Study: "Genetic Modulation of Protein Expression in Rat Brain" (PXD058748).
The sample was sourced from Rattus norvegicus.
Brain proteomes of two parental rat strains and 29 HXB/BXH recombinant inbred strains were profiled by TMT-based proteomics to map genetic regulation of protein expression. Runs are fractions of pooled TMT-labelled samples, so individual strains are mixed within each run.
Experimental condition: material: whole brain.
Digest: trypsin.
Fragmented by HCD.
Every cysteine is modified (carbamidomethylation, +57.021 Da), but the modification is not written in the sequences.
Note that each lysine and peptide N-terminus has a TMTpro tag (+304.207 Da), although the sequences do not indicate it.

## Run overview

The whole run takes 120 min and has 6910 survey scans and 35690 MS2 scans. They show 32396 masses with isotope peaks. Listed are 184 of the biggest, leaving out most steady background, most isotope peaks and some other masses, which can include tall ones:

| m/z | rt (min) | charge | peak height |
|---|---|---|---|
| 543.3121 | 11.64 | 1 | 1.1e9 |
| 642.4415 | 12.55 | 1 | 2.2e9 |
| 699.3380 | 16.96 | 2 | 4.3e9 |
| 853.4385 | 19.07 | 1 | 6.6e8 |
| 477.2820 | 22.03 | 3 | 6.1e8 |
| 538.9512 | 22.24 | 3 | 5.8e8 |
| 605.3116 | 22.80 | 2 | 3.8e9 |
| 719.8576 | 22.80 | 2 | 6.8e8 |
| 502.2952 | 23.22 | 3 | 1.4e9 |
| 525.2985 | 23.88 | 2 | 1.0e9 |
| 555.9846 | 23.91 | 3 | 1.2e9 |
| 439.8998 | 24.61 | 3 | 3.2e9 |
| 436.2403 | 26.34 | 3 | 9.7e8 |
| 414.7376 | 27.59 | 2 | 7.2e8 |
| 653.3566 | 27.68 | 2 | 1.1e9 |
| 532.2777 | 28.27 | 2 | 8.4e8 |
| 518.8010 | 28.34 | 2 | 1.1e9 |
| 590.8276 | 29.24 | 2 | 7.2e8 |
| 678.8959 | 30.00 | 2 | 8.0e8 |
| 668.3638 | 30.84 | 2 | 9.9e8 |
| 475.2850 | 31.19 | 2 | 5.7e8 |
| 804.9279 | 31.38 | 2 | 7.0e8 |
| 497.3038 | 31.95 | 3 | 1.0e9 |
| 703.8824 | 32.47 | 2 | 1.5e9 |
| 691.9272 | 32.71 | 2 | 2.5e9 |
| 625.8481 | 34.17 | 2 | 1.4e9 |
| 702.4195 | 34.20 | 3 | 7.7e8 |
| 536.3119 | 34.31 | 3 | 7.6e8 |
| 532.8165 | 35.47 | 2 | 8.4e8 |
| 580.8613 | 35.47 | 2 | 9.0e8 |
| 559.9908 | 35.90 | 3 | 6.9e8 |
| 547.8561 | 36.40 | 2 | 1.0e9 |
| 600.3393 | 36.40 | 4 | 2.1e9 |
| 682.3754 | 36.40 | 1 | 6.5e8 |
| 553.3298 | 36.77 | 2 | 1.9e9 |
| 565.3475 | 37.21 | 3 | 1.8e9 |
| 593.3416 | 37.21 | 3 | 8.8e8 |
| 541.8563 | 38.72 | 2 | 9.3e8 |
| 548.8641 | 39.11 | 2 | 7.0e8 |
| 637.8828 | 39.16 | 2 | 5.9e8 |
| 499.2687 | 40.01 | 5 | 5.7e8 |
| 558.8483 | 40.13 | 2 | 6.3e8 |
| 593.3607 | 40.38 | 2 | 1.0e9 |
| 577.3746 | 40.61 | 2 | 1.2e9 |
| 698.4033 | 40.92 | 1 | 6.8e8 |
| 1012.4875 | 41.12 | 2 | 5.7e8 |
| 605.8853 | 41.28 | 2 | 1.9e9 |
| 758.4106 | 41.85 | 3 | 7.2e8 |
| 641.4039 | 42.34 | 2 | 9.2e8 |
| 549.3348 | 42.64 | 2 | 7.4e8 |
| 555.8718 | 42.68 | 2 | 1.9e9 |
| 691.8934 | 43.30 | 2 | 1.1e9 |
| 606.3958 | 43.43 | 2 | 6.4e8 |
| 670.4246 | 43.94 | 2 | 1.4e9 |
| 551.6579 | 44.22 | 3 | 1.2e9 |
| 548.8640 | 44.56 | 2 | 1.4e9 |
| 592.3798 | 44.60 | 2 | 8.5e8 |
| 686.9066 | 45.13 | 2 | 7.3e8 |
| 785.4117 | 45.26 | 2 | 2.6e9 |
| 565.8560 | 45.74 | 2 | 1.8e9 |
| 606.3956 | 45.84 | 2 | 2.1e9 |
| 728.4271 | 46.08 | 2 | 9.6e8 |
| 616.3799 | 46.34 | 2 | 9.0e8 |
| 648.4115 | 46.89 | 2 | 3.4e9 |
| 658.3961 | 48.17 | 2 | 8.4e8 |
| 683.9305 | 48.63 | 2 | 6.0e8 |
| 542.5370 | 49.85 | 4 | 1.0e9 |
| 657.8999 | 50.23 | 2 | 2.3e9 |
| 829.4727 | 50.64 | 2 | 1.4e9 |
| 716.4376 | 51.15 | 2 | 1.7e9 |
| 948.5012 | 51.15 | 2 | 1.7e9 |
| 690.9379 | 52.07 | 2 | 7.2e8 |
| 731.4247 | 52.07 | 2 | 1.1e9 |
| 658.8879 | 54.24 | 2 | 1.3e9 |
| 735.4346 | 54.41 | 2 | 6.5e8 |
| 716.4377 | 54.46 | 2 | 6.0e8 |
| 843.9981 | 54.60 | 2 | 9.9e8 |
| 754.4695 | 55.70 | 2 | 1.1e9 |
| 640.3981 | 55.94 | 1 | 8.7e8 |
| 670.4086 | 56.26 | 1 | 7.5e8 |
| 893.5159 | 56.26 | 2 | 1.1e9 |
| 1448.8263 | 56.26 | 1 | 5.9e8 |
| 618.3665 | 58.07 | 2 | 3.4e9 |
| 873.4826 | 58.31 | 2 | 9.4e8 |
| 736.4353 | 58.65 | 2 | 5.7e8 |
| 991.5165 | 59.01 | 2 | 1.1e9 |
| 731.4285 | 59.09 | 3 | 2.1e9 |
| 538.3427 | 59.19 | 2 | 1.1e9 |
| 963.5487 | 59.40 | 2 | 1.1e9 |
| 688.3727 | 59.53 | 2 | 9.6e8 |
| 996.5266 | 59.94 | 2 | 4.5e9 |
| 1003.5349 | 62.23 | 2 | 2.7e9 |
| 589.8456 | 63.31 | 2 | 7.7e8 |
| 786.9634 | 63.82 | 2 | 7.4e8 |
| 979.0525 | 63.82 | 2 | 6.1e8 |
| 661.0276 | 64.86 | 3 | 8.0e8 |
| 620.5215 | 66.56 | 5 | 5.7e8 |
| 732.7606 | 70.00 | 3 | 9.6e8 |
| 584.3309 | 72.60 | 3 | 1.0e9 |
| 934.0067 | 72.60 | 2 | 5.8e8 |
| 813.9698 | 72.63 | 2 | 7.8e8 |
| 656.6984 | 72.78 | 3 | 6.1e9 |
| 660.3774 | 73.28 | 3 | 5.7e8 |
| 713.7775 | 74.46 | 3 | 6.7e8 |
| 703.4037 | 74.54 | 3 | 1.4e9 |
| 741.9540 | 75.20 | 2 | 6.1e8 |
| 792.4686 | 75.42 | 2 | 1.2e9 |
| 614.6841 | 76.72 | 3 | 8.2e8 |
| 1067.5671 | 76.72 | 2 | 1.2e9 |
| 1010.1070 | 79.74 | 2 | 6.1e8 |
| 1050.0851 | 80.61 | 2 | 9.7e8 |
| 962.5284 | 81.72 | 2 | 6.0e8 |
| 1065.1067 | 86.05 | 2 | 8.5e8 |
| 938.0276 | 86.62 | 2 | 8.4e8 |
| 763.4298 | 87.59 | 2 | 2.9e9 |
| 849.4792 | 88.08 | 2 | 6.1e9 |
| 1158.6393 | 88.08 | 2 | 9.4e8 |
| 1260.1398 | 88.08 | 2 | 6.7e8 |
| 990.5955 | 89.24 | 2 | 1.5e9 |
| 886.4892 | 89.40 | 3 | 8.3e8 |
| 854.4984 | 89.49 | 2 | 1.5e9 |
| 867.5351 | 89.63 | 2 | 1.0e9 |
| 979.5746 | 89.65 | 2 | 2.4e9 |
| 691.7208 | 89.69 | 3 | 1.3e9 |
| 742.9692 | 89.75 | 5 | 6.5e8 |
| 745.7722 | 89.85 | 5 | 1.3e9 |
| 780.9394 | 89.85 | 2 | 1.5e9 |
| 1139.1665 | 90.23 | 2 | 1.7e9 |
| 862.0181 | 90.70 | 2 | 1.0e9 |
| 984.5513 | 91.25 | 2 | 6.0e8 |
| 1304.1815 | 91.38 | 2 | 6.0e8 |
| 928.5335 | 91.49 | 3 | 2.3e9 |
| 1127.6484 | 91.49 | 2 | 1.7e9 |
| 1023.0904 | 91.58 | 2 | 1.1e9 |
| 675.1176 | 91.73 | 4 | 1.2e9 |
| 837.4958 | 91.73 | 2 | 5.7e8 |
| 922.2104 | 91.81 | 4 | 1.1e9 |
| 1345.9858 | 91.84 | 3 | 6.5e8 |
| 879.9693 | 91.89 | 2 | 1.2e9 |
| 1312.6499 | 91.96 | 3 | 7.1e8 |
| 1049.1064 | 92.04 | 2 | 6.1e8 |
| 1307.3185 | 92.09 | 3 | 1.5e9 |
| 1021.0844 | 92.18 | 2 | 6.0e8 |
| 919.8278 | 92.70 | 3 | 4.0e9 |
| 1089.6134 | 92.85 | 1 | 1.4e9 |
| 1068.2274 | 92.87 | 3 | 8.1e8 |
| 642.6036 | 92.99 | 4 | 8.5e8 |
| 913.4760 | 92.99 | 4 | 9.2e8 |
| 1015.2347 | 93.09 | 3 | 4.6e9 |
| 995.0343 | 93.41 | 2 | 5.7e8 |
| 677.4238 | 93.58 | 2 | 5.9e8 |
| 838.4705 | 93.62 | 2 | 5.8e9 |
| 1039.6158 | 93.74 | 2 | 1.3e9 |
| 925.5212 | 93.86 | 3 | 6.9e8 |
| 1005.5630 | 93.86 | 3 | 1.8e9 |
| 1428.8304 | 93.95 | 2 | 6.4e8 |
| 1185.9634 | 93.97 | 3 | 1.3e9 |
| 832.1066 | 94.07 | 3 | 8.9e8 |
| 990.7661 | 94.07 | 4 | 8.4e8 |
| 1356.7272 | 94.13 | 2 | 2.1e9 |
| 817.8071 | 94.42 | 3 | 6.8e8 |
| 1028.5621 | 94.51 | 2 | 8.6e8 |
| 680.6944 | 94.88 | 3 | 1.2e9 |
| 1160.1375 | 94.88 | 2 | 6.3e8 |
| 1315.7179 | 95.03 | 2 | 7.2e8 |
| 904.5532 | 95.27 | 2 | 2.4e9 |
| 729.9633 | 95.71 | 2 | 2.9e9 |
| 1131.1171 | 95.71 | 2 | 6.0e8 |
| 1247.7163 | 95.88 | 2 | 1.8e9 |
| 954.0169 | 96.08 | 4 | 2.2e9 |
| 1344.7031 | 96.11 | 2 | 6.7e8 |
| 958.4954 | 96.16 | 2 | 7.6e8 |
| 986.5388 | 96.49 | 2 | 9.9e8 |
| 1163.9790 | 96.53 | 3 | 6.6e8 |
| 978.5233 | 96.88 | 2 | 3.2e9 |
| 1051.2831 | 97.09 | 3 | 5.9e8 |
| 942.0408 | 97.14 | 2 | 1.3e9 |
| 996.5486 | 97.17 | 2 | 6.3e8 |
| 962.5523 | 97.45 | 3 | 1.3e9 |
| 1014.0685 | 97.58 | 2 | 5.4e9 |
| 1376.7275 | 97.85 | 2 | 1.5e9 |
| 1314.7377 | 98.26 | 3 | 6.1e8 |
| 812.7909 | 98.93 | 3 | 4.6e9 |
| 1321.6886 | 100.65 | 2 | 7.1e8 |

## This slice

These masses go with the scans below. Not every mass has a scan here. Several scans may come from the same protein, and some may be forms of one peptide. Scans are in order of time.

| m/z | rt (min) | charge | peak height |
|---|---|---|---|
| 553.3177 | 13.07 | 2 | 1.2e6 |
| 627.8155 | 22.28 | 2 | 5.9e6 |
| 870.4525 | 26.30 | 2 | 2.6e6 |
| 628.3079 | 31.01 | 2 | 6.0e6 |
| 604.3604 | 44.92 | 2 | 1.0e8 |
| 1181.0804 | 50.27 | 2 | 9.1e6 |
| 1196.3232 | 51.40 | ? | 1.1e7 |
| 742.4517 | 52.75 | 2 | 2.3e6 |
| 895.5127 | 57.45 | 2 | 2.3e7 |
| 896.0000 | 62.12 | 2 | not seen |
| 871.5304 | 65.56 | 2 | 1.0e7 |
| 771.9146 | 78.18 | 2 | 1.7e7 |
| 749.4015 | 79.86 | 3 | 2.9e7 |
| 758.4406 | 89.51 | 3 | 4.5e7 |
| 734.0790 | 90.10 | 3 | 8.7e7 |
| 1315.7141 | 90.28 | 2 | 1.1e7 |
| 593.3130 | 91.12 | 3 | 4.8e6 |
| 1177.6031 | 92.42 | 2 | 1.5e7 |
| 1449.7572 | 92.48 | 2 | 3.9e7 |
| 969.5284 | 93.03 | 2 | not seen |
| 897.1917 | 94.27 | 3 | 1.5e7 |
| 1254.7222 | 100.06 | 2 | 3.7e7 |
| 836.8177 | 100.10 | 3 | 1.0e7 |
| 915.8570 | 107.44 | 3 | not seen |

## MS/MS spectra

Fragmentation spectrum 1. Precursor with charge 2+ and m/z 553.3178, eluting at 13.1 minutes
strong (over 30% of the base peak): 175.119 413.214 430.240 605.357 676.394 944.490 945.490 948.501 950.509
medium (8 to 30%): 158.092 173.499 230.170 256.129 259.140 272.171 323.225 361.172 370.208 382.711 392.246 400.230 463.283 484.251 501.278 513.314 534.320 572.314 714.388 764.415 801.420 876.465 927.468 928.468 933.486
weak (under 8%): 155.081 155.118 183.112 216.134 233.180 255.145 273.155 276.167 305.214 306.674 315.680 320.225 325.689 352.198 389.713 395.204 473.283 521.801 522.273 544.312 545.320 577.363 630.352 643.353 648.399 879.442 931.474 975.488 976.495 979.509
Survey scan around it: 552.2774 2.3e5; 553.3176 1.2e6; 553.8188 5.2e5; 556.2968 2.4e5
Peptide call: SAAAAPGTR
Confidence in the match: firm, 99%
Lower-ranked matches: none
What each peak is:
158.092	y(1)-NH3
175.119	y(1)
256.129	internal PGT
259.140	y(2)-NH3
276.167	y(2)
305.214	intact tag
392.246	b(1)
413.214	y(4)-NH3
430.240	y(4)
463.283	b(2)
484.251	y(5)-NH3
501.278	y(5)
534.320	b(3)
544.312	parent-H2O 2+
572.314	y(6)
577.363	a(4)
605.357	b(4)
643.353	y(7)
648.399	a(5)
676.394	b(5)
714.388	y(8)

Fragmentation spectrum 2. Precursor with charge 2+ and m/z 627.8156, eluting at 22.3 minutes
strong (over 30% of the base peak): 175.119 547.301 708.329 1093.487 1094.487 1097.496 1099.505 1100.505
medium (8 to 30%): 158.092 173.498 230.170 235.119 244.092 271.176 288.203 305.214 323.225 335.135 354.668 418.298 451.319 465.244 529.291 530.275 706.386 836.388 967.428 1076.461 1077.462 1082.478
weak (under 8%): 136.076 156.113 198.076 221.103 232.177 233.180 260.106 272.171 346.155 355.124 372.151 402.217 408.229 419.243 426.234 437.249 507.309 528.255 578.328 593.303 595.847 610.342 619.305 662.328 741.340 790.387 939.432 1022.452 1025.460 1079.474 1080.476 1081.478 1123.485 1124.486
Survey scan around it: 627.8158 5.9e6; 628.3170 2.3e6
Peptide call: CQDQMLR
Confidence in the match: firm, 99%
Lower-ranked matches: none
What each peak is:
158.092	y(1)-NH3
175.119	y(1)
271.176	y(2)-NH3
288.203	y(2)
305.214	intact tag
372.151	internal QDQ
402.217	y(3)-NH3
419.243	y(3)
437.249	a(1)
465.244	b(1)
529.291	y(4)-H2O
530.275	y(4)-NH3
547.301	y(4)
593.303	b(2)
619.305	parent-NH3 2+
662.328	y(5)
708.329	b(3)
790.387	y(6)
836.388	b(4)
939.432	a(5)
967.428	b(5)

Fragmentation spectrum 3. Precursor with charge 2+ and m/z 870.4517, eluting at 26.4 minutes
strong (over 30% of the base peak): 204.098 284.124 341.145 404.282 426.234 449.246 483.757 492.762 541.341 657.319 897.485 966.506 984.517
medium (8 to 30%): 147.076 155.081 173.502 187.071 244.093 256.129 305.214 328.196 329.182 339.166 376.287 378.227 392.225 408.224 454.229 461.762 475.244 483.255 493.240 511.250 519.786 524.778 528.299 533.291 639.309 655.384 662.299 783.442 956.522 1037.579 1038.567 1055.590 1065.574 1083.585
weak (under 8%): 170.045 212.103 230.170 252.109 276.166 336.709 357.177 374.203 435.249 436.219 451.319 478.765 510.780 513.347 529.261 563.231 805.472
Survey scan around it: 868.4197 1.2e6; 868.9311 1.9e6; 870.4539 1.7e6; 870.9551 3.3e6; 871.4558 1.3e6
Peptide call: VHNQNSVPGEGLGQ
Confidence in the match: firm, 99%
Lower-ranked matches: none
What each peak is:
147.076	y(1)
155.081	internal PG
187.071	y(2)-NH3
204.098	y(2)
244.093	internal GEG
252.109	internal HN
284.124	internal PGE
305.214	intact tag
341.145	internal PGEG
357.177	y(4)-NH3
374.203	y(4)
376.287	a(1)
404.282	b(1)
454.229	internal PGEGL
511.250	internal PGEGLG
513.347	a(2)
533.291	b(7)-H2O 2+
541.341	b(2)
639.309	y(7)-H2O
655.384	b(3)
657.319	y(7)
783.442	b(4)
897.485	b(5)
956.522	a(6)
966.506	b(6)-H2O
984.517	b(6)
1055.590	a(7)
1065.574	b(7)-H2O
1083.585	b(7)

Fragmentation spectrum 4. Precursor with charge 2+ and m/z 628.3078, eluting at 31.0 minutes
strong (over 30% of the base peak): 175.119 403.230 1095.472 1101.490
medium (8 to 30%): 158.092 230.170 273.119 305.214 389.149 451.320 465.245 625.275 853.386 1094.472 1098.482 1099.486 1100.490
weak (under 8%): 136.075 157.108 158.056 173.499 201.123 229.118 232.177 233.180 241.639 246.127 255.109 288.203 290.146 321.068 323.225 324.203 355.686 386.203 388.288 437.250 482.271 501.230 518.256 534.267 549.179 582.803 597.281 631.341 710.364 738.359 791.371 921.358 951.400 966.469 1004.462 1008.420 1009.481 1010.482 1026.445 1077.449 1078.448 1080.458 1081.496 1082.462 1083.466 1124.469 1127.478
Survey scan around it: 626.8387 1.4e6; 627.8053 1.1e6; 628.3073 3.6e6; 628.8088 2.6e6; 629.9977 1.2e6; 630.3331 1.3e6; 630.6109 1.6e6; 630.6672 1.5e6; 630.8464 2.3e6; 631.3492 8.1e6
Peptide call: CCIDLDR
Confidence in the match: firm, 99%
Lower-ranked matches: none
What each peak is:
157.108	y(1)-H2O
158.092	y(1)-NH3
175.119	y(1)
201.123	internal ID-CO
229.118	internal ID
273.119	y(2)-NH3
290.146	y(2)
305.214	intact tag
386.203	y(3)-NH3
389.149	internal CID
403.230	y(3)
437.250	a(1)
465.245	b(1)
501.230	y(4)-NH3
518.256	y(4)
597.281	a(2)
625.275	b(2)
631.341	y(5)
710.364	a(3)
738.359	b(3)
791.371	y(6)
853.386	b(4)
966.469	b(5)
1081.496	b(6)

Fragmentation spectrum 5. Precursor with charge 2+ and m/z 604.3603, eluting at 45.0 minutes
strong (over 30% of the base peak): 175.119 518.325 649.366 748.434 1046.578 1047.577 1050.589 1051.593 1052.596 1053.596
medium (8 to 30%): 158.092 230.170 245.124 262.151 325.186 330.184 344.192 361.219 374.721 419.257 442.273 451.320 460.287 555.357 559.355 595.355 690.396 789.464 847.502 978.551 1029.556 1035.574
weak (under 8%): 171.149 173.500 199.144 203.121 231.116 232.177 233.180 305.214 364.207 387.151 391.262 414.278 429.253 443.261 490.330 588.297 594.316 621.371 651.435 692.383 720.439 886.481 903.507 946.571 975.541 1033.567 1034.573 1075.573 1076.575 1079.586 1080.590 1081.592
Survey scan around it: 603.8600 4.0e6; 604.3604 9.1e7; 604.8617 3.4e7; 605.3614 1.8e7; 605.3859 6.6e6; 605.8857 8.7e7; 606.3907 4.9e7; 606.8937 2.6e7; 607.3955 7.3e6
Peptide call: NVMVVVSR
Confidence in the match: firm, 99%
Lower-ranked matches: none
What each peak is:
158.092	y(1)-NH3
175.119	y(1)
245.124	y(2)-NH3
262.151	y(2)
305.214	intact tag
330.184	internal VMV
344.192	y(3)-NH3
361.219	y(3)
391.262	a(1)
419.257	b(1)
429.253	internal VMVV
442.273	y(4)-H2O
443.261	y(4)-NH3
460.287	y(4)
490.330	a(2)
518.325	b(2)
559.355	y(5)
595.355	parent-H2O 2+
621.371	a(3)
649.366	b(3)
690.396	y(6)
720.439	a(4)
748.434	b(4)
789.464	y(7)
847.502	b(5)
946.571	b(6)

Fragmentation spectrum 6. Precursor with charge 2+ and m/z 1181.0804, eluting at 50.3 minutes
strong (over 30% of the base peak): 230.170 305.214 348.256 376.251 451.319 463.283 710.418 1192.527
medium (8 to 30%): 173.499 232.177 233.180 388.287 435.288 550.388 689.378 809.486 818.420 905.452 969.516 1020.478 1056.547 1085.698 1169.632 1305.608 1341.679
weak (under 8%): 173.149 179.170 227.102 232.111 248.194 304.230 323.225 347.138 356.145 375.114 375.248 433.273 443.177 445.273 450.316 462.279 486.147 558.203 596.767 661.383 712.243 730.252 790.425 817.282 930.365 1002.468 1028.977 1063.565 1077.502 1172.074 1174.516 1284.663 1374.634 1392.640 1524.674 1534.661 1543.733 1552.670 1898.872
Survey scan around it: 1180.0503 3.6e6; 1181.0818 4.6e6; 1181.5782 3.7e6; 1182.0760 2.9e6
Peptide call: ASPEESDGDLSCVCVK
Confidence in the match: firm, 99%
Lower-ranked matches: none
What each peak is:
227.102	internal PE
305.214	intact tag
347.138	internal SCV
348.256	a(1)
356.145	internal PEE
375.114	internal SDGD
376.251	b(1)
435.288	a(2)
443.177	internal SPEE
445.273	b(2)-H2O
451.319	y(1)
463.283	b(2)
550.388	y(2)
558.203	internal PEESD
661.383	a(4)
689.378	b(4)
710.418	y(3)
790.425	a(5)
809.486	y(4)
818.420	b(5)
905.452	b(6)
969.516	y(5)
1002.468	b(7)-H2O
1020.478	b(7)
1056.547	y(6)
1077.502	b(8)
1169.632	y(7)
1172.074	parent-H2O 2+
1174.516	b(9)-H2O
1192.527	b(9)
1284.663	y(8)
1305.608	b(10)
1341.679	y(9)
1374.634	b(11)-H2O
1392.640	b(11)
1524.674	a(12)
1534.661	b(12)-H2O
1543.733	y(11)
1552.670	b(12)
1898.872	y(14)

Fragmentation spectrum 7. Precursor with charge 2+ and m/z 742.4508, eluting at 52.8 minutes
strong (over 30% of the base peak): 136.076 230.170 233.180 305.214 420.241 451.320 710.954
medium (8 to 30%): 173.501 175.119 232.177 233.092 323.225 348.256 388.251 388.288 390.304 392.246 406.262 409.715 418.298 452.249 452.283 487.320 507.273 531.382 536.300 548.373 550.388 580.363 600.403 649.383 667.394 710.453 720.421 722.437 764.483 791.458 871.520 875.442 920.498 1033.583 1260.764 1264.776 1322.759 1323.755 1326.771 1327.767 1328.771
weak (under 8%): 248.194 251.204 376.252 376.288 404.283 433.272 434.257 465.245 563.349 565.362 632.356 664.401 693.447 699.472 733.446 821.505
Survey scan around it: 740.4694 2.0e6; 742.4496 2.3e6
Peptide call: SGSLAALEK
Confidence in the match: firm, 99%
Lower-ranked matches: none
What each peak is:
305.214	intact tag
392.246	b(1)
451.320	y(1)
536.300	b(3)
580.363	y(2)
649.383	b(4)
693.447	y(3)
720.421	b(5)
733.446	parent-H2O 2+
764.483	y(4)
791.458	b(6)
1033.583	b(8)

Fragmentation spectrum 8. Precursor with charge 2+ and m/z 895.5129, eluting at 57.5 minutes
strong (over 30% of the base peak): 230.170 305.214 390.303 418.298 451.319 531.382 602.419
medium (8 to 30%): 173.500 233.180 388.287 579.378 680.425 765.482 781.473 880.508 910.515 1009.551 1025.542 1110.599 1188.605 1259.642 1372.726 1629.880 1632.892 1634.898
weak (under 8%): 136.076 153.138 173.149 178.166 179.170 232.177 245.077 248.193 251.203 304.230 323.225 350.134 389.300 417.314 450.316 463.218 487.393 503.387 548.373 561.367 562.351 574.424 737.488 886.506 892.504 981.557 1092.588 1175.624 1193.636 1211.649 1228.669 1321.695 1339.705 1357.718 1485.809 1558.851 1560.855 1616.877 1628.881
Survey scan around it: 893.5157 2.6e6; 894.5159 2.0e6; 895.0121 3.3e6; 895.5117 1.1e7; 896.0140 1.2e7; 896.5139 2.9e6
Peptide call: ILAYDETTQK
Confidence in the match: firm, 99%
Lower-ranked matches: none
What each peak is:
136.076	imm. Y
245.077	internal DE
305.214	intact tag
350.134	internal AYD
390.303	a(1)
418.298	b(1)
451.319	y(1)
463.218	internal LAYD
503.387	a(2)
531.382	b(2)
561.367	y(2)-H2O
562.351	y(2)-NH3
574.424	a(3)
579.378	y(2)
602.419	b(3)
680.425	y(3)
737.488	a(4)
765.482	b(4)
781.473	y(4)
880.508	b(5)
886.506	parent-H2O 2+
892.504	y(5)-H2O
910.515	y(5)
981.557	a(6)
1009.551	b(6)
1025.542	y(6)
1092.588	b(7)-H2O
1110.599	b(7)
1188.605	y(7)
1193.636	b(8)-H2O
1211.649	b(8)
1259.642	y(8)
1321.695	b(9)-H2O
1339.705	b(9)
1372.726	y(9)

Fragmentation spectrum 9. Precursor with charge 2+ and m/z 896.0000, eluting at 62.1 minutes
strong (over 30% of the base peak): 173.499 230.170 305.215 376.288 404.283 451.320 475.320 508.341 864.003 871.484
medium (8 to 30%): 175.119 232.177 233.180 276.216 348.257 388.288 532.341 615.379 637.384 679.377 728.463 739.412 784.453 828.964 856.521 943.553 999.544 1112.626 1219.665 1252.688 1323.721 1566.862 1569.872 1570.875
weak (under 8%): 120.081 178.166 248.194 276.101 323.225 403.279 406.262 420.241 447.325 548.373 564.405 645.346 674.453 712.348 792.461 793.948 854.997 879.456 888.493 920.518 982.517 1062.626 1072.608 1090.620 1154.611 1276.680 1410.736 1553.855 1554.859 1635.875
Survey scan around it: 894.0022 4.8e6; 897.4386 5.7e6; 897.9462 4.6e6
Peptide call: VAGM(+15.99)LQSFEGK
Confidence in the match: firm, 99%
Lower-ranked matches: none
What each peak is:
120.081	imm. F
276.101	internal AGM(+15.99)
305.215	intact tag
376.288	a(1)
404.283	b(1)
447.325	a(2)
451.320	y(1)
475.320	b(2)
508.341	y(2)
532.341	b(3)
615.379	b(4)-CH4SO
637.384	y(3)
679.377	b(4)
728.463	b(5)-CH4SO
784.453	y(4)
792.461	b(5)
856.521	b(6)-CH4SO
864.003	parent-CH4SO 2+
871.484	y(5)
920.518	b(6)
943.553	b(7)-CH4SO
982.517	y(6)-NH3
999.544	y(6)
1090.620	b(8)-CH4SO
1112.626	y(7)
1154.611	b(8)
1219.665	b(9)-CH4SO
1252.688	y(9)-CH4SO
1276.680	b(10)-CH4SO
1323.721	y(10)-CH4SO

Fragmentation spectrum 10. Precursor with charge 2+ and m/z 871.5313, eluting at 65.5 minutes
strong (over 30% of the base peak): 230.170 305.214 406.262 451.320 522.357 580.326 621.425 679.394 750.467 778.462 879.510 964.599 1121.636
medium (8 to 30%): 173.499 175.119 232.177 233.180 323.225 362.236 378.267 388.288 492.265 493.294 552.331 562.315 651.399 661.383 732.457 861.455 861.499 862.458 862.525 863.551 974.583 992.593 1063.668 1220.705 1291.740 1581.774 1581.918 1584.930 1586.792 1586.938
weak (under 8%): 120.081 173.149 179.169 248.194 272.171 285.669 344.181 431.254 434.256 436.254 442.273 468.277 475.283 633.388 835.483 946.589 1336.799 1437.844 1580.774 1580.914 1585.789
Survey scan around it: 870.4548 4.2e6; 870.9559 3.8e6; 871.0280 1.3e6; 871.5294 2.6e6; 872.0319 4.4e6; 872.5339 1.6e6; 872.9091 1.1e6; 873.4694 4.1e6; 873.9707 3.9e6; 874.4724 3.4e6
Peptide call: TSSVVTLEVAK
Confidence in the match: firm, 99%
Lower-ranked matches: none
What each peak is:
305.214	intact tag
344.181	internal TLE
378.267	a(1)
406.262	b(1)
451.320	y(1)
475.283	b(2)-H2O
493.294	b(2)
522.357	y(2)
552.331	a(3)
562.315	b(3)-H2O
580.326	b(3)
621.425	y(3)
651.399	a(4)
661.383	b(4)-H2O
679.394	b(4)
732.457	y(4)-H2O
750.467	y(4)
778.462	b(5)
861.499	b(6)-H2O
862.525	parent-H2O 2+
863.551	y(5)
879.510	b(6)
946.589	y(6)-H2O
964.599	y(6)
974.583	b(7)-H2O
992.593	b(7)
1063.668	y(7)
1121.636	b(8)
1220.705	b(9)
1291.740	b(10)
1336.799	y(10)

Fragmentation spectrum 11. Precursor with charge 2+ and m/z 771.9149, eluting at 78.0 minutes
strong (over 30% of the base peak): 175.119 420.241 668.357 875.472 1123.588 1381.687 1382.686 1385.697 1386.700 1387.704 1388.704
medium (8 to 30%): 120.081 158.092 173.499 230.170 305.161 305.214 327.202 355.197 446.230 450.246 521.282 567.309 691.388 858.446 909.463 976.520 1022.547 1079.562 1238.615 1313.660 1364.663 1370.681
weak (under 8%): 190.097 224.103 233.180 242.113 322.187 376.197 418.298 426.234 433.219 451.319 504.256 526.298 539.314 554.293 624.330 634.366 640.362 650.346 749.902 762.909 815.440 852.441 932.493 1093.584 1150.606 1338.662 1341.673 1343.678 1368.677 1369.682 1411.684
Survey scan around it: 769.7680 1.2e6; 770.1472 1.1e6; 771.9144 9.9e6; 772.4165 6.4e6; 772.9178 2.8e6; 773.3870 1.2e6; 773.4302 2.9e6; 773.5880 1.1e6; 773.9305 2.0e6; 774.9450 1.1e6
Peptide call: DFTPSGIAGAFR
Confidence in the match: firm, 99%
Lower-ranked matches: none
What each peak is:
120.081	imm. F
158.092	y(1)-NH3
175.119	y(1)
224.103	internal PSG-H2O
242.113	internal PSG
305.161	y(2)-NH3
305.214	intact tag
322.187	y(2)
355.197	internal PSGI
376.197	y(3)-NH3
420.241	b(1)
426.234	internal PSGIA
433.219	y(4)-NH3
450.246	y(4)
504.256	y(5)-NH3
521.282	y(5)
539.314	a(2)
567.309	b(2)
634.366	y(6)
640.362	a(3)
650.346	b(3)-H2O
668.357	b(3)
691.388	y(7)
762.909	parent-H2O 2+
852.441	b(5)
858.446	y(9)-NH3
875.472	y(9)
909.463	b(6)
976.520	y(10)
1022.547	b(7)
1093.584	b(8)
1123.588	y(11)
1150.606	b(9)

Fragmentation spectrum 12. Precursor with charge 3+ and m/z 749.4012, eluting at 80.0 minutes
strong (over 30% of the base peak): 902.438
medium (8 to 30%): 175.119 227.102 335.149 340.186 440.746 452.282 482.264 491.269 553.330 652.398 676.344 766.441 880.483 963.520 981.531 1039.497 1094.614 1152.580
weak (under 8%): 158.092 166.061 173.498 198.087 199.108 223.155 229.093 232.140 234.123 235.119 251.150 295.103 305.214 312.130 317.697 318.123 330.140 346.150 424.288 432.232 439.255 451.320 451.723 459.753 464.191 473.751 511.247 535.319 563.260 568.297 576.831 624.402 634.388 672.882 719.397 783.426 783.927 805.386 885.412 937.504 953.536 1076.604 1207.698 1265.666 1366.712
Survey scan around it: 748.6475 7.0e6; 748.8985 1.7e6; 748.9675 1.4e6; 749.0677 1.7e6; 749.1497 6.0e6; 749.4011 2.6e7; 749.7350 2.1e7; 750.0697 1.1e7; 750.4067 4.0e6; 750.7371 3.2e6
Peptide call: FTVNNTILHPEIVECR
Confidence in the match: firm, 99%
Lower-ranked matches: none
What each peak is:
158.092	y(1)-NH3
175.119	y(1)
199.108	internal PE-CO
223.155	internal LH-CO
227.102	internal PE
229.093	internal NN
235.119	internal HP
251.150	internal LH
305.214	intact tag
312.130	internal NNT-H2O
318.123	y(2)-NH3
330.140	internal NNT
335.149	y(2)
340.186	internal PEI
424.288	a(1)
439.255	internal PEIV
451.723	y(7) 2+
452.282	b(1)
464.191	y(3)
511.247	y(8)-H2O 2+
535.319	b(2)-H2O
553.330	b(2)
563.260	y(4)
568.297	internal PEIVE
624.402	a(3)
634.388	b(3)-H2O
652.398	b(3)
672.882	b(9) 2+
676.344	y(5)
766.441	b(4)
805.386	y(6)
880.483	b(5)
885.412	y(7)-NH3
902.438	y(7)
953.536	a(6)
963.520	b(6)-H2O
981.531	b(6)
1039.497	y(8)
1076.604	b(7)-H2O
1094.614	b(7)
1152.580	y(9)
1207.698	b(8)
1265.666	y(10)
1366.712	y(11)

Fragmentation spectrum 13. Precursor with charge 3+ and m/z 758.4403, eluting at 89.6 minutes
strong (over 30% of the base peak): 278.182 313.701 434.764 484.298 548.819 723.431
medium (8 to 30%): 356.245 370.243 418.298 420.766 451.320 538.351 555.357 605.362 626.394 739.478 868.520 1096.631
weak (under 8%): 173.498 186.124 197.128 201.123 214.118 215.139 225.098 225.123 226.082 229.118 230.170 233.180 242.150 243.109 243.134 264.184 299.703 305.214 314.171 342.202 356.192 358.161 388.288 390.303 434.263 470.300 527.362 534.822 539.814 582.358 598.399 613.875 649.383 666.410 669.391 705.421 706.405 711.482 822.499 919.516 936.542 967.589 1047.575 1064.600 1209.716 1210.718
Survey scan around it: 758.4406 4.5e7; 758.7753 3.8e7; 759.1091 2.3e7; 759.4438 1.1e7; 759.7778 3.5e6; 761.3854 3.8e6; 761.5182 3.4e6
Peptide call: IHALEVELQNVGQSK
Confidence in the match: firm, 99%
Lower-ranked matches: none
What each peak is:
186.124	internal NV-CO
201.123	internal EV-CO
214.118	internal NV
215.139	internal LE-CO
225.123	internal LE-H2O
229.118	internal EV
242.150	internal LQ
243.109	internal QN
243.134	internal LE
278.182	b(2) 2+
305.214	intact tag
313.701	b(3) 2+
314.171	internal ALE
342.202	internal LEV
356.192	internal LQN
358.161	internal EVE
370.243	b(4) 2+
390.303	a(1)
418.298	b(1)
434.764	b(5) 2+
451.320	y(1)
484.298	b(6) 2+
527.362	a(2)
538.351	y(2)
539.814	b(7)-H2O 2+
548.819	b(7) 2+
555.357	b(2)
598.399	a(3)
605.362	b(8) 2+
626.394	b(3)
649.383	y(3)-NH3
666.410	y(3)
669.391	b(9) 2+
705.421	y(4)-H2O
706.405	y(4)-NH3
711.482	a(4)
723.431	y(4)
739.478	b(4)
822.499	y(5)
868.520	b(5)
919.516	y(6)-NH3
936.542	y(6)
967.589	b(6)
1047.575	y(7)-NH3
1064.600	y(7)
1096.631	b(7)
1209.716	b(8)
1210.718	b(8) iso1

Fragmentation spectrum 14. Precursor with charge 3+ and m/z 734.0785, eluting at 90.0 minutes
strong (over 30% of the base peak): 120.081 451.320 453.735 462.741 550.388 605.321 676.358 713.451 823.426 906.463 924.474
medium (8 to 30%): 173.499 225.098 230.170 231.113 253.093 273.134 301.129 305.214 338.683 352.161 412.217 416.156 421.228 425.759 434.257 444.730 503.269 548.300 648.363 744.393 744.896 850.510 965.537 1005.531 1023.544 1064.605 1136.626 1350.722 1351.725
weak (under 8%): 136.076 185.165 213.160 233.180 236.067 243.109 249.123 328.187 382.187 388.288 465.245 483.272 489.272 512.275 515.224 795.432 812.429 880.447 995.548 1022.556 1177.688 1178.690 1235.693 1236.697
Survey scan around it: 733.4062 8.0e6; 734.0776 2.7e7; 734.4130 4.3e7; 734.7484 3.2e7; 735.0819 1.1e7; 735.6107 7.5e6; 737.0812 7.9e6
Peptide call: ENGAFTVLVDHYVK
Confidence in the match: firm, 99%
Lower-ranked matches: none
What each peak is:
120.081	imm. F
136.076	imm. Y
185.165	internal VL-CO
213.160	internal VL
225.098	internal DH-CO
231.113	internal FT-H2O
243.109	internal NGA
249.123	internal FT
253.093	internal DH
273.134	internal HY-CO
301.129	internal HY
305.214	intact tag
328.187	internal LVD
352.161	internal VDH
416.156	internal DHY
425.759	y(4) 2+
434.257	b(1)
451.320	y(1)
465.245	internal LVDH
483.272	y(5) 2+
515.224	internal VDHY
548.300	b(2)
550.388	y(2)
605.321	b(3)
648.363	a(4)
676.358	b(4)
713.451	y(3)
744.393	b(11) 2+
744.896	b(11) 2+ iso1
795.432	a(5)
823.426	b(5)
850.510	y(4)
906.463	b(6)-H2O
924.474	b(6)
965.537	y(5)
995.548	a(7)
1005.531	b(7)-H2O
1023.544	b(7)
1064.605	y(6)
1136.626	b(8)
1177.688	y(7)
1178.690	y(7) iso1
1235.693	b(9)
1236.697	b(9) iso1
1350.722	b(10)
1351.725	b(10) iso1

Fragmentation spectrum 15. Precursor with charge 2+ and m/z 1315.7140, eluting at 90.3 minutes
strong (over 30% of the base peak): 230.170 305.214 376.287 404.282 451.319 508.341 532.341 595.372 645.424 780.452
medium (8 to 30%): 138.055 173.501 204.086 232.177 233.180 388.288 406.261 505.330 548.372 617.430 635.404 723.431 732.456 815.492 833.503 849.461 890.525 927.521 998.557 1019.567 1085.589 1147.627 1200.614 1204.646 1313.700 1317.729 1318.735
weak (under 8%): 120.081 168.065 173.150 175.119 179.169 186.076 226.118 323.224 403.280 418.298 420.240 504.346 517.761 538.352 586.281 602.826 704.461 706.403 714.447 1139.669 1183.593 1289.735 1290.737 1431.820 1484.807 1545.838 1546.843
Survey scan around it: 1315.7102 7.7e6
Peptide call: VQLSTGEQGIIDSAFGQSGK
Confidence in the match: firm, 99%
Lower-ranked matches: none
What each peak is:
120.081	imm. F
305.214	intact tag
376.287	a(1)
404.282	b(1)
451.319	y(1)
504.346	a(2)
508.341	y(2)
532.341	b(2)
595.372	y(3)
617.430	a(3)
645.424	b(3)
704.461	a(4)
706.403	y(4)-NH3
714.447	b(4)-H2O
723.431	y(4)
732.456	b(4)
780.452	y(5)
815.492	b(5)-H2O
833.503	b(5)
890.525	b(6)
927.521	y(6)
998.557	y(7)
1019.567	b(7)
1085.589	y(8)
1147.627	b(8)
1183.593	y(9)-NH3
1200.614	y(9)
1204.646	b(9)
1289.735	a(10)
1290.737	a(10) iso1
1313.700	y(10)
1317.729	b(10)
1318.735	b(10) iso1
1545.838	b(12)
1546.843	b(12) iso1

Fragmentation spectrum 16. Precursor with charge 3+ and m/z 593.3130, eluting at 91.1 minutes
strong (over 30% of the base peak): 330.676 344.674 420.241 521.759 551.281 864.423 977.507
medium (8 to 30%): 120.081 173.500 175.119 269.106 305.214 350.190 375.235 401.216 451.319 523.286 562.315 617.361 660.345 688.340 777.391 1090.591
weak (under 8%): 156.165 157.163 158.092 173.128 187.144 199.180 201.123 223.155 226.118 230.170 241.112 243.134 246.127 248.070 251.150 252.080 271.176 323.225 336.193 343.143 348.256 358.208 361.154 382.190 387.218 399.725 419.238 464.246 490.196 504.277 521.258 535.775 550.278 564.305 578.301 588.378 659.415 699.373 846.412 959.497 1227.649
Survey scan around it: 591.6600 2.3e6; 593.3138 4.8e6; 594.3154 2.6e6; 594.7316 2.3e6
Peptide call: DMHLLSCLESLR
Confidence in the match: firm, 99%
Lower-ranked matches: none
What each peak is:
158.092	y(1)-NH3
173.128	internal LS-CO
175.119	y(1)
201.123	internal LS
223.155	internal HL-CO
241.112	internal MH-CO
243.134	internal LE
248.070	internal SC
251.150	internal HL
269.106	internal MH
271.176	y(2)-NH3
305.214	intact tag
343.143	internal LSC-H2O
344.674	b(3) 2+
358.208	y(3)-NH3
361.154	internal LSC
375.235	y(3)
382.190	internal MHL
401.216	b(4) 2+
420.241	b(1)
490.196	internal SCLE
504.277	y(4)
523.286	a(2)
551.281	b(2)
617.361	y(5)
660.345	a(3)
688.340	b(3)
777.391	y(6)
846.412	y(7)-H2O
864.423	y(7)
959.497	y(8)-H2O
977.507	y(8)
1090.591	y(9)
1227.649	y(10)

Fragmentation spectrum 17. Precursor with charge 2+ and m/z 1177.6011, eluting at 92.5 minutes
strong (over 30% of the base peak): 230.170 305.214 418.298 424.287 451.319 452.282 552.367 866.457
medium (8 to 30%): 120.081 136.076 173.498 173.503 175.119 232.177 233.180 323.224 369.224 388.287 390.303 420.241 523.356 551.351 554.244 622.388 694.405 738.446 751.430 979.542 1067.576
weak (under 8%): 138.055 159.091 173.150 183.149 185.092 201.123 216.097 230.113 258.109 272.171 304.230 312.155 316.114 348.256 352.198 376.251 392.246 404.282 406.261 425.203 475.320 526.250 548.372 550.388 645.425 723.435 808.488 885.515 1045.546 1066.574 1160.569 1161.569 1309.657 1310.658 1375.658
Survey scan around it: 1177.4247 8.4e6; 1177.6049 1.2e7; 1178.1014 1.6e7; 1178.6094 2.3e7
Peptide call: FVAEDLSQDCFWTK
Confidence in the match: firm, 99%
Lower-ranked matches: none
What each peak is:
120.081	imm. F
159.091	imm. W
201.123	internal LS
216.097	internal SQ
305.214	intact tag
316.114	internal AED
424.287	a(1)
451.319	y(1)
452.282	b(1)
523.356	a(2)
551.351	b(2)
552.367	y(2)
622.388	b(3)
723.435	a(4)
738.446	y(3)
751.430	b(4)
866.457	b(5)
885.515	y(4)
979.542	b(6)
1045.546	y(5)
1066.574	b(7)
1160.569	y(6)
1309.657	b(9)
1310.658	b(9) iso1
1375.658	y(8)

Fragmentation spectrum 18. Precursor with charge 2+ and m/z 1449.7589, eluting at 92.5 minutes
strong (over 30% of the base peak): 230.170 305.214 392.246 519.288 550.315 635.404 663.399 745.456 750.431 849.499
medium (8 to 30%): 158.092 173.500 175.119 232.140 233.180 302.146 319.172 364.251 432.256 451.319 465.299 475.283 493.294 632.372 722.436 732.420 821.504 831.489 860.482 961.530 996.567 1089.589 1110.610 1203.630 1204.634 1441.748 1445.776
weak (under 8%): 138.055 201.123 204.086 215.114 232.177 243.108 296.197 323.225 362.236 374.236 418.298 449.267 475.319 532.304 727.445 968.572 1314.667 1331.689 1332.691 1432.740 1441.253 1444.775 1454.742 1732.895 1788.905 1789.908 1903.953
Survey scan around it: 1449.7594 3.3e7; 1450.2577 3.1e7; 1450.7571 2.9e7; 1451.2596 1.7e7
Peptide call: STGLSVFNGGTELQNQTDLLSLSGR
Confidence in the match: firm, 99%
Lower-ranked matches: none
What each peak is:
158.092	y(1)-NH3
175.119	y(1)
201.123	internal LS
215.114	y(2)-NH3
232.140	y(2)
243.108	internal QN
302.146	y(3)-NH3
305.214	intact tag
319.172	y(3)
364.251	a(1)
392.246	b(1)
432.256	y(4)
465.299	a(2)
475.283	b(2)-H2O
493.294	b(2)
519.288	y(5)
532.304	b(3)-H2O
550.315	b(3)
632.372	y(6)
635.404	a(4)
663.399	b(4)
722.436	a(5)
727.445	y(7)-H2O
732.420	b(5)-H2O
745.456	y(7)
750.431	b(5)
821.504	a(6)
831.489	b(6)-H2O
849.499	b(6)
860.482	y(8)
961.530	y(9)
968.572	a(7)
996.567	b(7)
1089.589	y(10)
1110.610	b(8)
1203.630	y(11)
1204.634	y(11) iso1
1314.667	y(12)-NH3
1331.689	y(12)
1332.691	y(12) iso1
1441.253	parent-NH3 2+
1441.748	parent-NH3 2+ iso1
1444.775	y(13)
1445.776	y(13) iso1
1454.742	b(12)
1788.905	y(17)
1789.908	y(17) iso1

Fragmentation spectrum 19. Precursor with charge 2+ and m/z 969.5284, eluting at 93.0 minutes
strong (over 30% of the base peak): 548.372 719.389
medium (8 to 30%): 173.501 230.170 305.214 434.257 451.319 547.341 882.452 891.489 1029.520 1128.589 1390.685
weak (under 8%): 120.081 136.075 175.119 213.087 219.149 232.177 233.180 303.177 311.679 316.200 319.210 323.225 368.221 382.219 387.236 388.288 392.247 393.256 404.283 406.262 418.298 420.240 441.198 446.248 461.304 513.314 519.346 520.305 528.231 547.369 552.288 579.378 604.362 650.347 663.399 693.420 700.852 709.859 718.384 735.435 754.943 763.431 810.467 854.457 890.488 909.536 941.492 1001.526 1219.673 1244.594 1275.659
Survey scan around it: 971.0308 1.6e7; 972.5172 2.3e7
Peptide call: ELGDYFVFDPK
Confidence in the match: firm, 99%
Lower-ranked matches: none
What each peak is:
120.081	imm. F
136.075	imm. Y
213.087	internal DP
305.214	intact tag
406.262	a(1)
434.257	b(1)
451.319	y(1)
519.346	a(2)
547.341	b(2)
548.372	y(2)
604.362	b(3)
663.399	y(3)
719.389	b(4)
810.467	y(4)
854.457	a(5)
882.452	b(5)
909.536	y(5)
1001.526	a(6)
1029.520	b(6)
1128.589	b(7)
1219.673	y(7)
1275.659	b(8)
1390.685	b(9)

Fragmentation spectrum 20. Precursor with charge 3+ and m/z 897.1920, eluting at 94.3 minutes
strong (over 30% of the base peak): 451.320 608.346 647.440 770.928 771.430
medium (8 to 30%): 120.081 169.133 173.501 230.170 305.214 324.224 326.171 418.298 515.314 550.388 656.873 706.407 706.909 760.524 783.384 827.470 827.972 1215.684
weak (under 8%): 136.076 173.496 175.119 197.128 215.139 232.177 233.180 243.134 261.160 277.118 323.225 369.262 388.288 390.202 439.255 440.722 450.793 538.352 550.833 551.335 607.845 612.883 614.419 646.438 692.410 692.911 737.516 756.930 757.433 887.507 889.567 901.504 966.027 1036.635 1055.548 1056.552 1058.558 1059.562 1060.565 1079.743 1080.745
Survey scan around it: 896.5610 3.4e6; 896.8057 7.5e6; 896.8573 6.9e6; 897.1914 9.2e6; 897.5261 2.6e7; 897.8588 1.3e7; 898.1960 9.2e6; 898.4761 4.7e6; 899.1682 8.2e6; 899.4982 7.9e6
Peptide call: KYEADPVELFEIPVK
Confidence in the match: firm, 99%
Lower-ranked matches: none
What each peak is:
120.081	imm. F
136.076	imm. Y
169.133	internal PV-CO
197.128	internal PV
215.139	internal EL-CO
243.134	internal EL
261.160	internal LF
277.118	internal FE
305.214	intact tag
324.224	y(3) 2+
326.171	internal PVE
369.262	b(1) 2+
390.202	internal ELF
439.255	internal PVEL
450.793	b(2) 2+
451.320	y(1)
515.314	b(3) 2+
550.388	y(2)
550.833	b(4) 2+
551.335	b(4) 2+ iso1
608.346	b(5) 2+
647.440	y(3)
656.873	b(6) 2+
706.407	b(7) 2+
706.909	b(7) 2+ iso1
737.516	b(1)
760.524	y(4)
770.928	b(8) 2+
771.430	b(8) 2+ iso1
827.470	b(9) 2+
827.972	b(9) 2+ iso1
889.567	y(5)
1036.635	y(6)
1215.684	b(5)

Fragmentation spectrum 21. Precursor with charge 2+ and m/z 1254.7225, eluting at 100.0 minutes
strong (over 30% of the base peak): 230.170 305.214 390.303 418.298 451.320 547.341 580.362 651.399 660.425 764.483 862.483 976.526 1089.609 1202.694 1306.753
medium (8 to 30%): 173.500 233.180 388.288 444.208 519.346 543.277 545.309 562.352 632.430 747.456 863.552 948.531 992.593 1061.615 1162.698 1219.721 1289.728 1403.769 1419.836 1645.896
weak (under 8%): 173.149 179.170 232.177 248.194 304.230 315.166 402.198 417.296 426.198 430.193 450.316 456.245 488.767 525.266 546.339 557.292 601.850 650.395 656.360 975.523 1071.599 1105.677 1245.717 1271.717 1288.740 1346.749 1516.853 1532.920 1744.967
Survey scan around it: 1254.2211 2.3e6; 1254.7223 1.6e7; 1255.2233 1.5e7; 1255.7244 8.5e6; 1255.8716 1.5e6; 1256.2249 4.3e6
Peptide call: LELSDNIISGGLEVLAEK
Confidence in the match: firm, 99%
Lower-ranked matches: none
What each peak is:
305.214	intact tag
315.166	internal ISGG
390.303	a(1)
418.298	b(1)
430.193	internal LSDN
451.320	y(1)
456.245	internal DNII
519.346	a(2)
547.341	b(2)
562.352	y(2)-H2O
580.362	y(2)
601.850	y(9)-NH3 2+
632.430	a(3)
651.399	y(3)
660.425	b(3)
747.456	b(4)
764.483	y(4)
862.483	b(5)
863.552	y(5)
948.531	a(6)
976.526	b(6)
992.593	y(6)
1061.615	a(7)
1071.599	b(7)-H2O
1089.609	b(7)
1105.677	y(7)
1162.698	y(8)
1202.694	b(8)
1219.721	y(9)
1245.717	parent-H2O 2+
1271.717	b(9)-H2O
1288.740	y(10)-H2O
1289.728	b(9)
1306.753	y(10)
1346.749	b(10)
1403.769	b(11)
1419.836	y(11)
1516.853	b(12)
1532.920	y(12)
1645.896	b(13)
1744.967	b(14)

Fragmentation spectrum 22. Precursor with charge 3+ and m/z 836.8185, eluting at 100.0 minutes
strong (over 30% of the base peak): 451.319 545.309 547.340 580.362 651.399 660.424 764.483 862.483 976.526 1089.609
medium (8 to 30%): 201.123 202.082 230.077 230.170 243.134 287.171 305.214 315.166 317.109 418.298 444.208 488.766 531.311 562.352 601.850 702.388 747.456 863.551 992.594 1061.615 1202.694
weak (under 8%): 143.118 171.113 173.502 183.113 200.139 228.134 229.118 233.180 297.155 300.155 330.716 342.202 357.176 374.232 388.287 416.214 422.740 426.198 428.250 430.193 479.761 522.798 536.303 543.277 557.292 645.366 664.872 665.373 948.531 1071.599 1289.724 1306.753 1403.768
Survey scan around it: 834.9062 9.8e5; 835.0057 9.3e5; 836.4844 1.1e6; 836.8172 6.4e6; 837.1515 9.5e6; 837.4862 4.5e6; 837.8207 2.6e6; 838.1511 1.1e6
The same neutral mass as scan 21, in a different charge state and at about the same time. Recurring here: scan 21's b(11), y(1), y(2), y(3), y(4), y(5), y(6) and y(10).
Peptide call: LELSDNIISGGLEVLAEK
Confidence in the match: firm, 99%
Lower-ranked matches: none
What each peak is:
143.118	internal GL-CO
171.113	internal GL
183.113	internal LS-H2O
200.139	internal NI-CO
201.123	internal LS
202.082	internal SGG
228.134	internal NI
229.118	internal EV
230.077	internal DN
243.134	internal EL
300.155	internal GLE
305.214	intact tag
315.166	internal ISGG
317.109	internal SDN
342.202	internal LEV
357.176	internal GGLE
374.232	y(4)-NH3 2+
418.298	b(1)
428.250	internal NIIS
430.193	internal LSDN
451.319	y(1)
547.340	b(2)
562.352	y(2)-H2O
580.362	y(2)
601.850	y(9)-NH3 2+
645.366	y(10)-NH3 2+
651.399	y(3)
660.424	b(3)
747.456	b(4)
764.483	y(4)
862.483	b(5)
863.551	y(5)
948.531	a(6)
976.526	b(6)
992.594	y(6)
1061.615	a(7)
1071.599	b(7)-H2O
1089.609	b(7)
1202.694	b(8)
1289.724	b(9)
1306.753	y(10)
1403.768	b(11)

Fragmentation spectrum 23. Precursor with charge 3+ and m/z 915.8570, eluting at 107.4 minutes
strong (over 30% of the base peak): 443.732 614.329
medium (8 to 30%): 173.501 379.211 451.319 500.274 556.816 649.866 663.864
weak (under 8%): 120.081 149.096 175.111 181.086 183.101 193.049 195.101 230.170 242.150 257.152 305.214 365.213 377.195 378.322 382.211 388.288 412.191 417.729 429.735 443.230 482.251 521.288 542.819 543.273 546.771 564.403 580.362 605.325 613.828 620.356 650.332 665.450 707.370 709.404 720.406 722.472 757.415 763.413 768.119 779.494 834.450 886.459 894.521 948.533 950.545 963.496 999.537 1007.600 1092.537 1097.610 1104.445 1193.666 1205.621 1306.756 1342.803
Peptide call: TDVHELLDVIIADLDGGTIK
Confidence in the match: firm, 99%
Lower-ranked matches: none
What each peak is:
305.214	intact tag
379.211	b(4) 2+
443.732	b(5) 2+
451.319	y(1)
500.274	b(6) 2+
521.288	b(2)
556.816	b(7) 2+
564.403	y(2)
605.325	b(8)-H2O 2+
614.329	b(8) 2+
620.356	b(3)
663.864	b(9) 2+
665.450	y(3)
709.404	y(17) 3+
720.406	b(10) 2+
722.472	y(4)
757.415	b(4)
779.494	y(5)
886.459	b(5)
894.521	y(6)
999.537	b(6)
1007.600	y(7)
1193.666	y(9)
1306.756	y(10)

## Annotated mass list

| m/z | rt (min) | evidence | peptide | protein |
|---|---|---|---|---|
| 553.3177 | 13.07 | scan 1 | SAAAAPGTR | Hnrnpdl |
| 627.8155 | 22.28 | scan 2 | CQDQMLR | Nrip2 |
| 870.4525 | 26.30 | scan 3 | VHNQNSVPGEGLGQ | Golga3 |
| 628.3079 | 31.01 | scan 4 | CCIDLDR | Nrip2 |
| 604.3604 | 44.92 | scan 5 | NVMVVVSR | Impact |
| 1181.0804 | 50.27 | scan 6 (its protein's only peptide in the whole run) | ASPEESDGDLSCVCVK | Pf4 (rests on one peptide) |
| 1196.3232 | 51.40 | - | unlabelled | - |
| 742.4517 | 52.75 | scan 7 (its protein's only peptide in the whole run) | SGSLAALEK | Smtn (rests on one peptide) |
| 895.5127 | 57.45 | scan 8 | ILAYDETTQK | RCG37609 (A6K813) |
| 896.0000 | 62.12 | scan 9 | VAGM(+15.99)LQSFEGK | Ndufs1 |
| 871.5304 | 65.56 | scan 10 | TSSVVTLEVAK | Afdn |
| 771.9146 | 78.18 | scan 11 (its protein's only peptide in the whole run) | DFTPSGIAGAFR | Atp5mf (rests on one peptide) |
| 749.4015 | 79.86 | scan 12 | FTVNNTILHPEIVECR | Pepd |
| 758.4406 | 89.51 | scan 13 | IHALEVELQNVGQSK | Golga3 |
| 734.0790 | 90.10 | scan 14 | ENGAFTVLVDHYVK | Iars1 |
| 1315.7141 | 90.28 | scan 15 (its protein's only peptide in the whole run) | VQLSTGEQGIIDSAFGQSGK | Eefsec (rests on one peptide) |
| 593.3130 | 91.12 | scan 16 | DMHLLSCLESLR | Diaph1 |
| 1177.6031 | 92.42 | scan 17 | FVAEDLSQDCFWTK | Diaph1 |
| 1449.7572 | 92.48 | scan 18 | STGLSVFNGGTELQNQTDLLSLSGR | Iars1 |
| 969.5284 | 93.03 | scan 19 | ELGDYFVFDPK | Diaph1 |
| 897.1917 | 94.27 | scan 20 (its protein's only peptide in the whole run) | KYEADPVELFEIPVK | Gpcpd1 (rests on one peptide) |
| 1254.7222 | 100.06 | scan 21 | LELSDNIISGGLEVLAEK | Anp32e |
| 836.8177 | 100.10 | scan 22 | LELSDNIISGGLEVLAEK | Anp32e |
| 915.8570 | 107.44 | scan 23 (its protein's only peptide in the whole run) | TDVHELLDVIIADLDGGTIK | Sbf2 (rests on one peptide) |

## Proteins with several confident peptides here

- Scans 2 and 4: 2 peptides of Nuclear receptor interacting protein 2 (Nrip2, A0A8I6APM8). These scans cover residues 114-120 and 200-206 of its 229 residues.
- Scans 3 and 13: 2 peptides of Golgin A3 (Golga3, D3ZLD5). These scans cover residues 1040-1054 and 1474-1487 of its 1487 residues.
- Scans 14 and 18: 2 peptides of Isoleucine--tRNA ligase, cytoplasmic (Iars1, F1LS86). These scans cover residues 301-314 and 1126-1150 of its 1262 residues.
- Scans 16, 17 and 19: 3 peptides of Protein diaphanous homolog 1 (Diaph1, F1M775). These scans cover residues 158-169, 780-793 and 1110-1120 of its 1265 residues.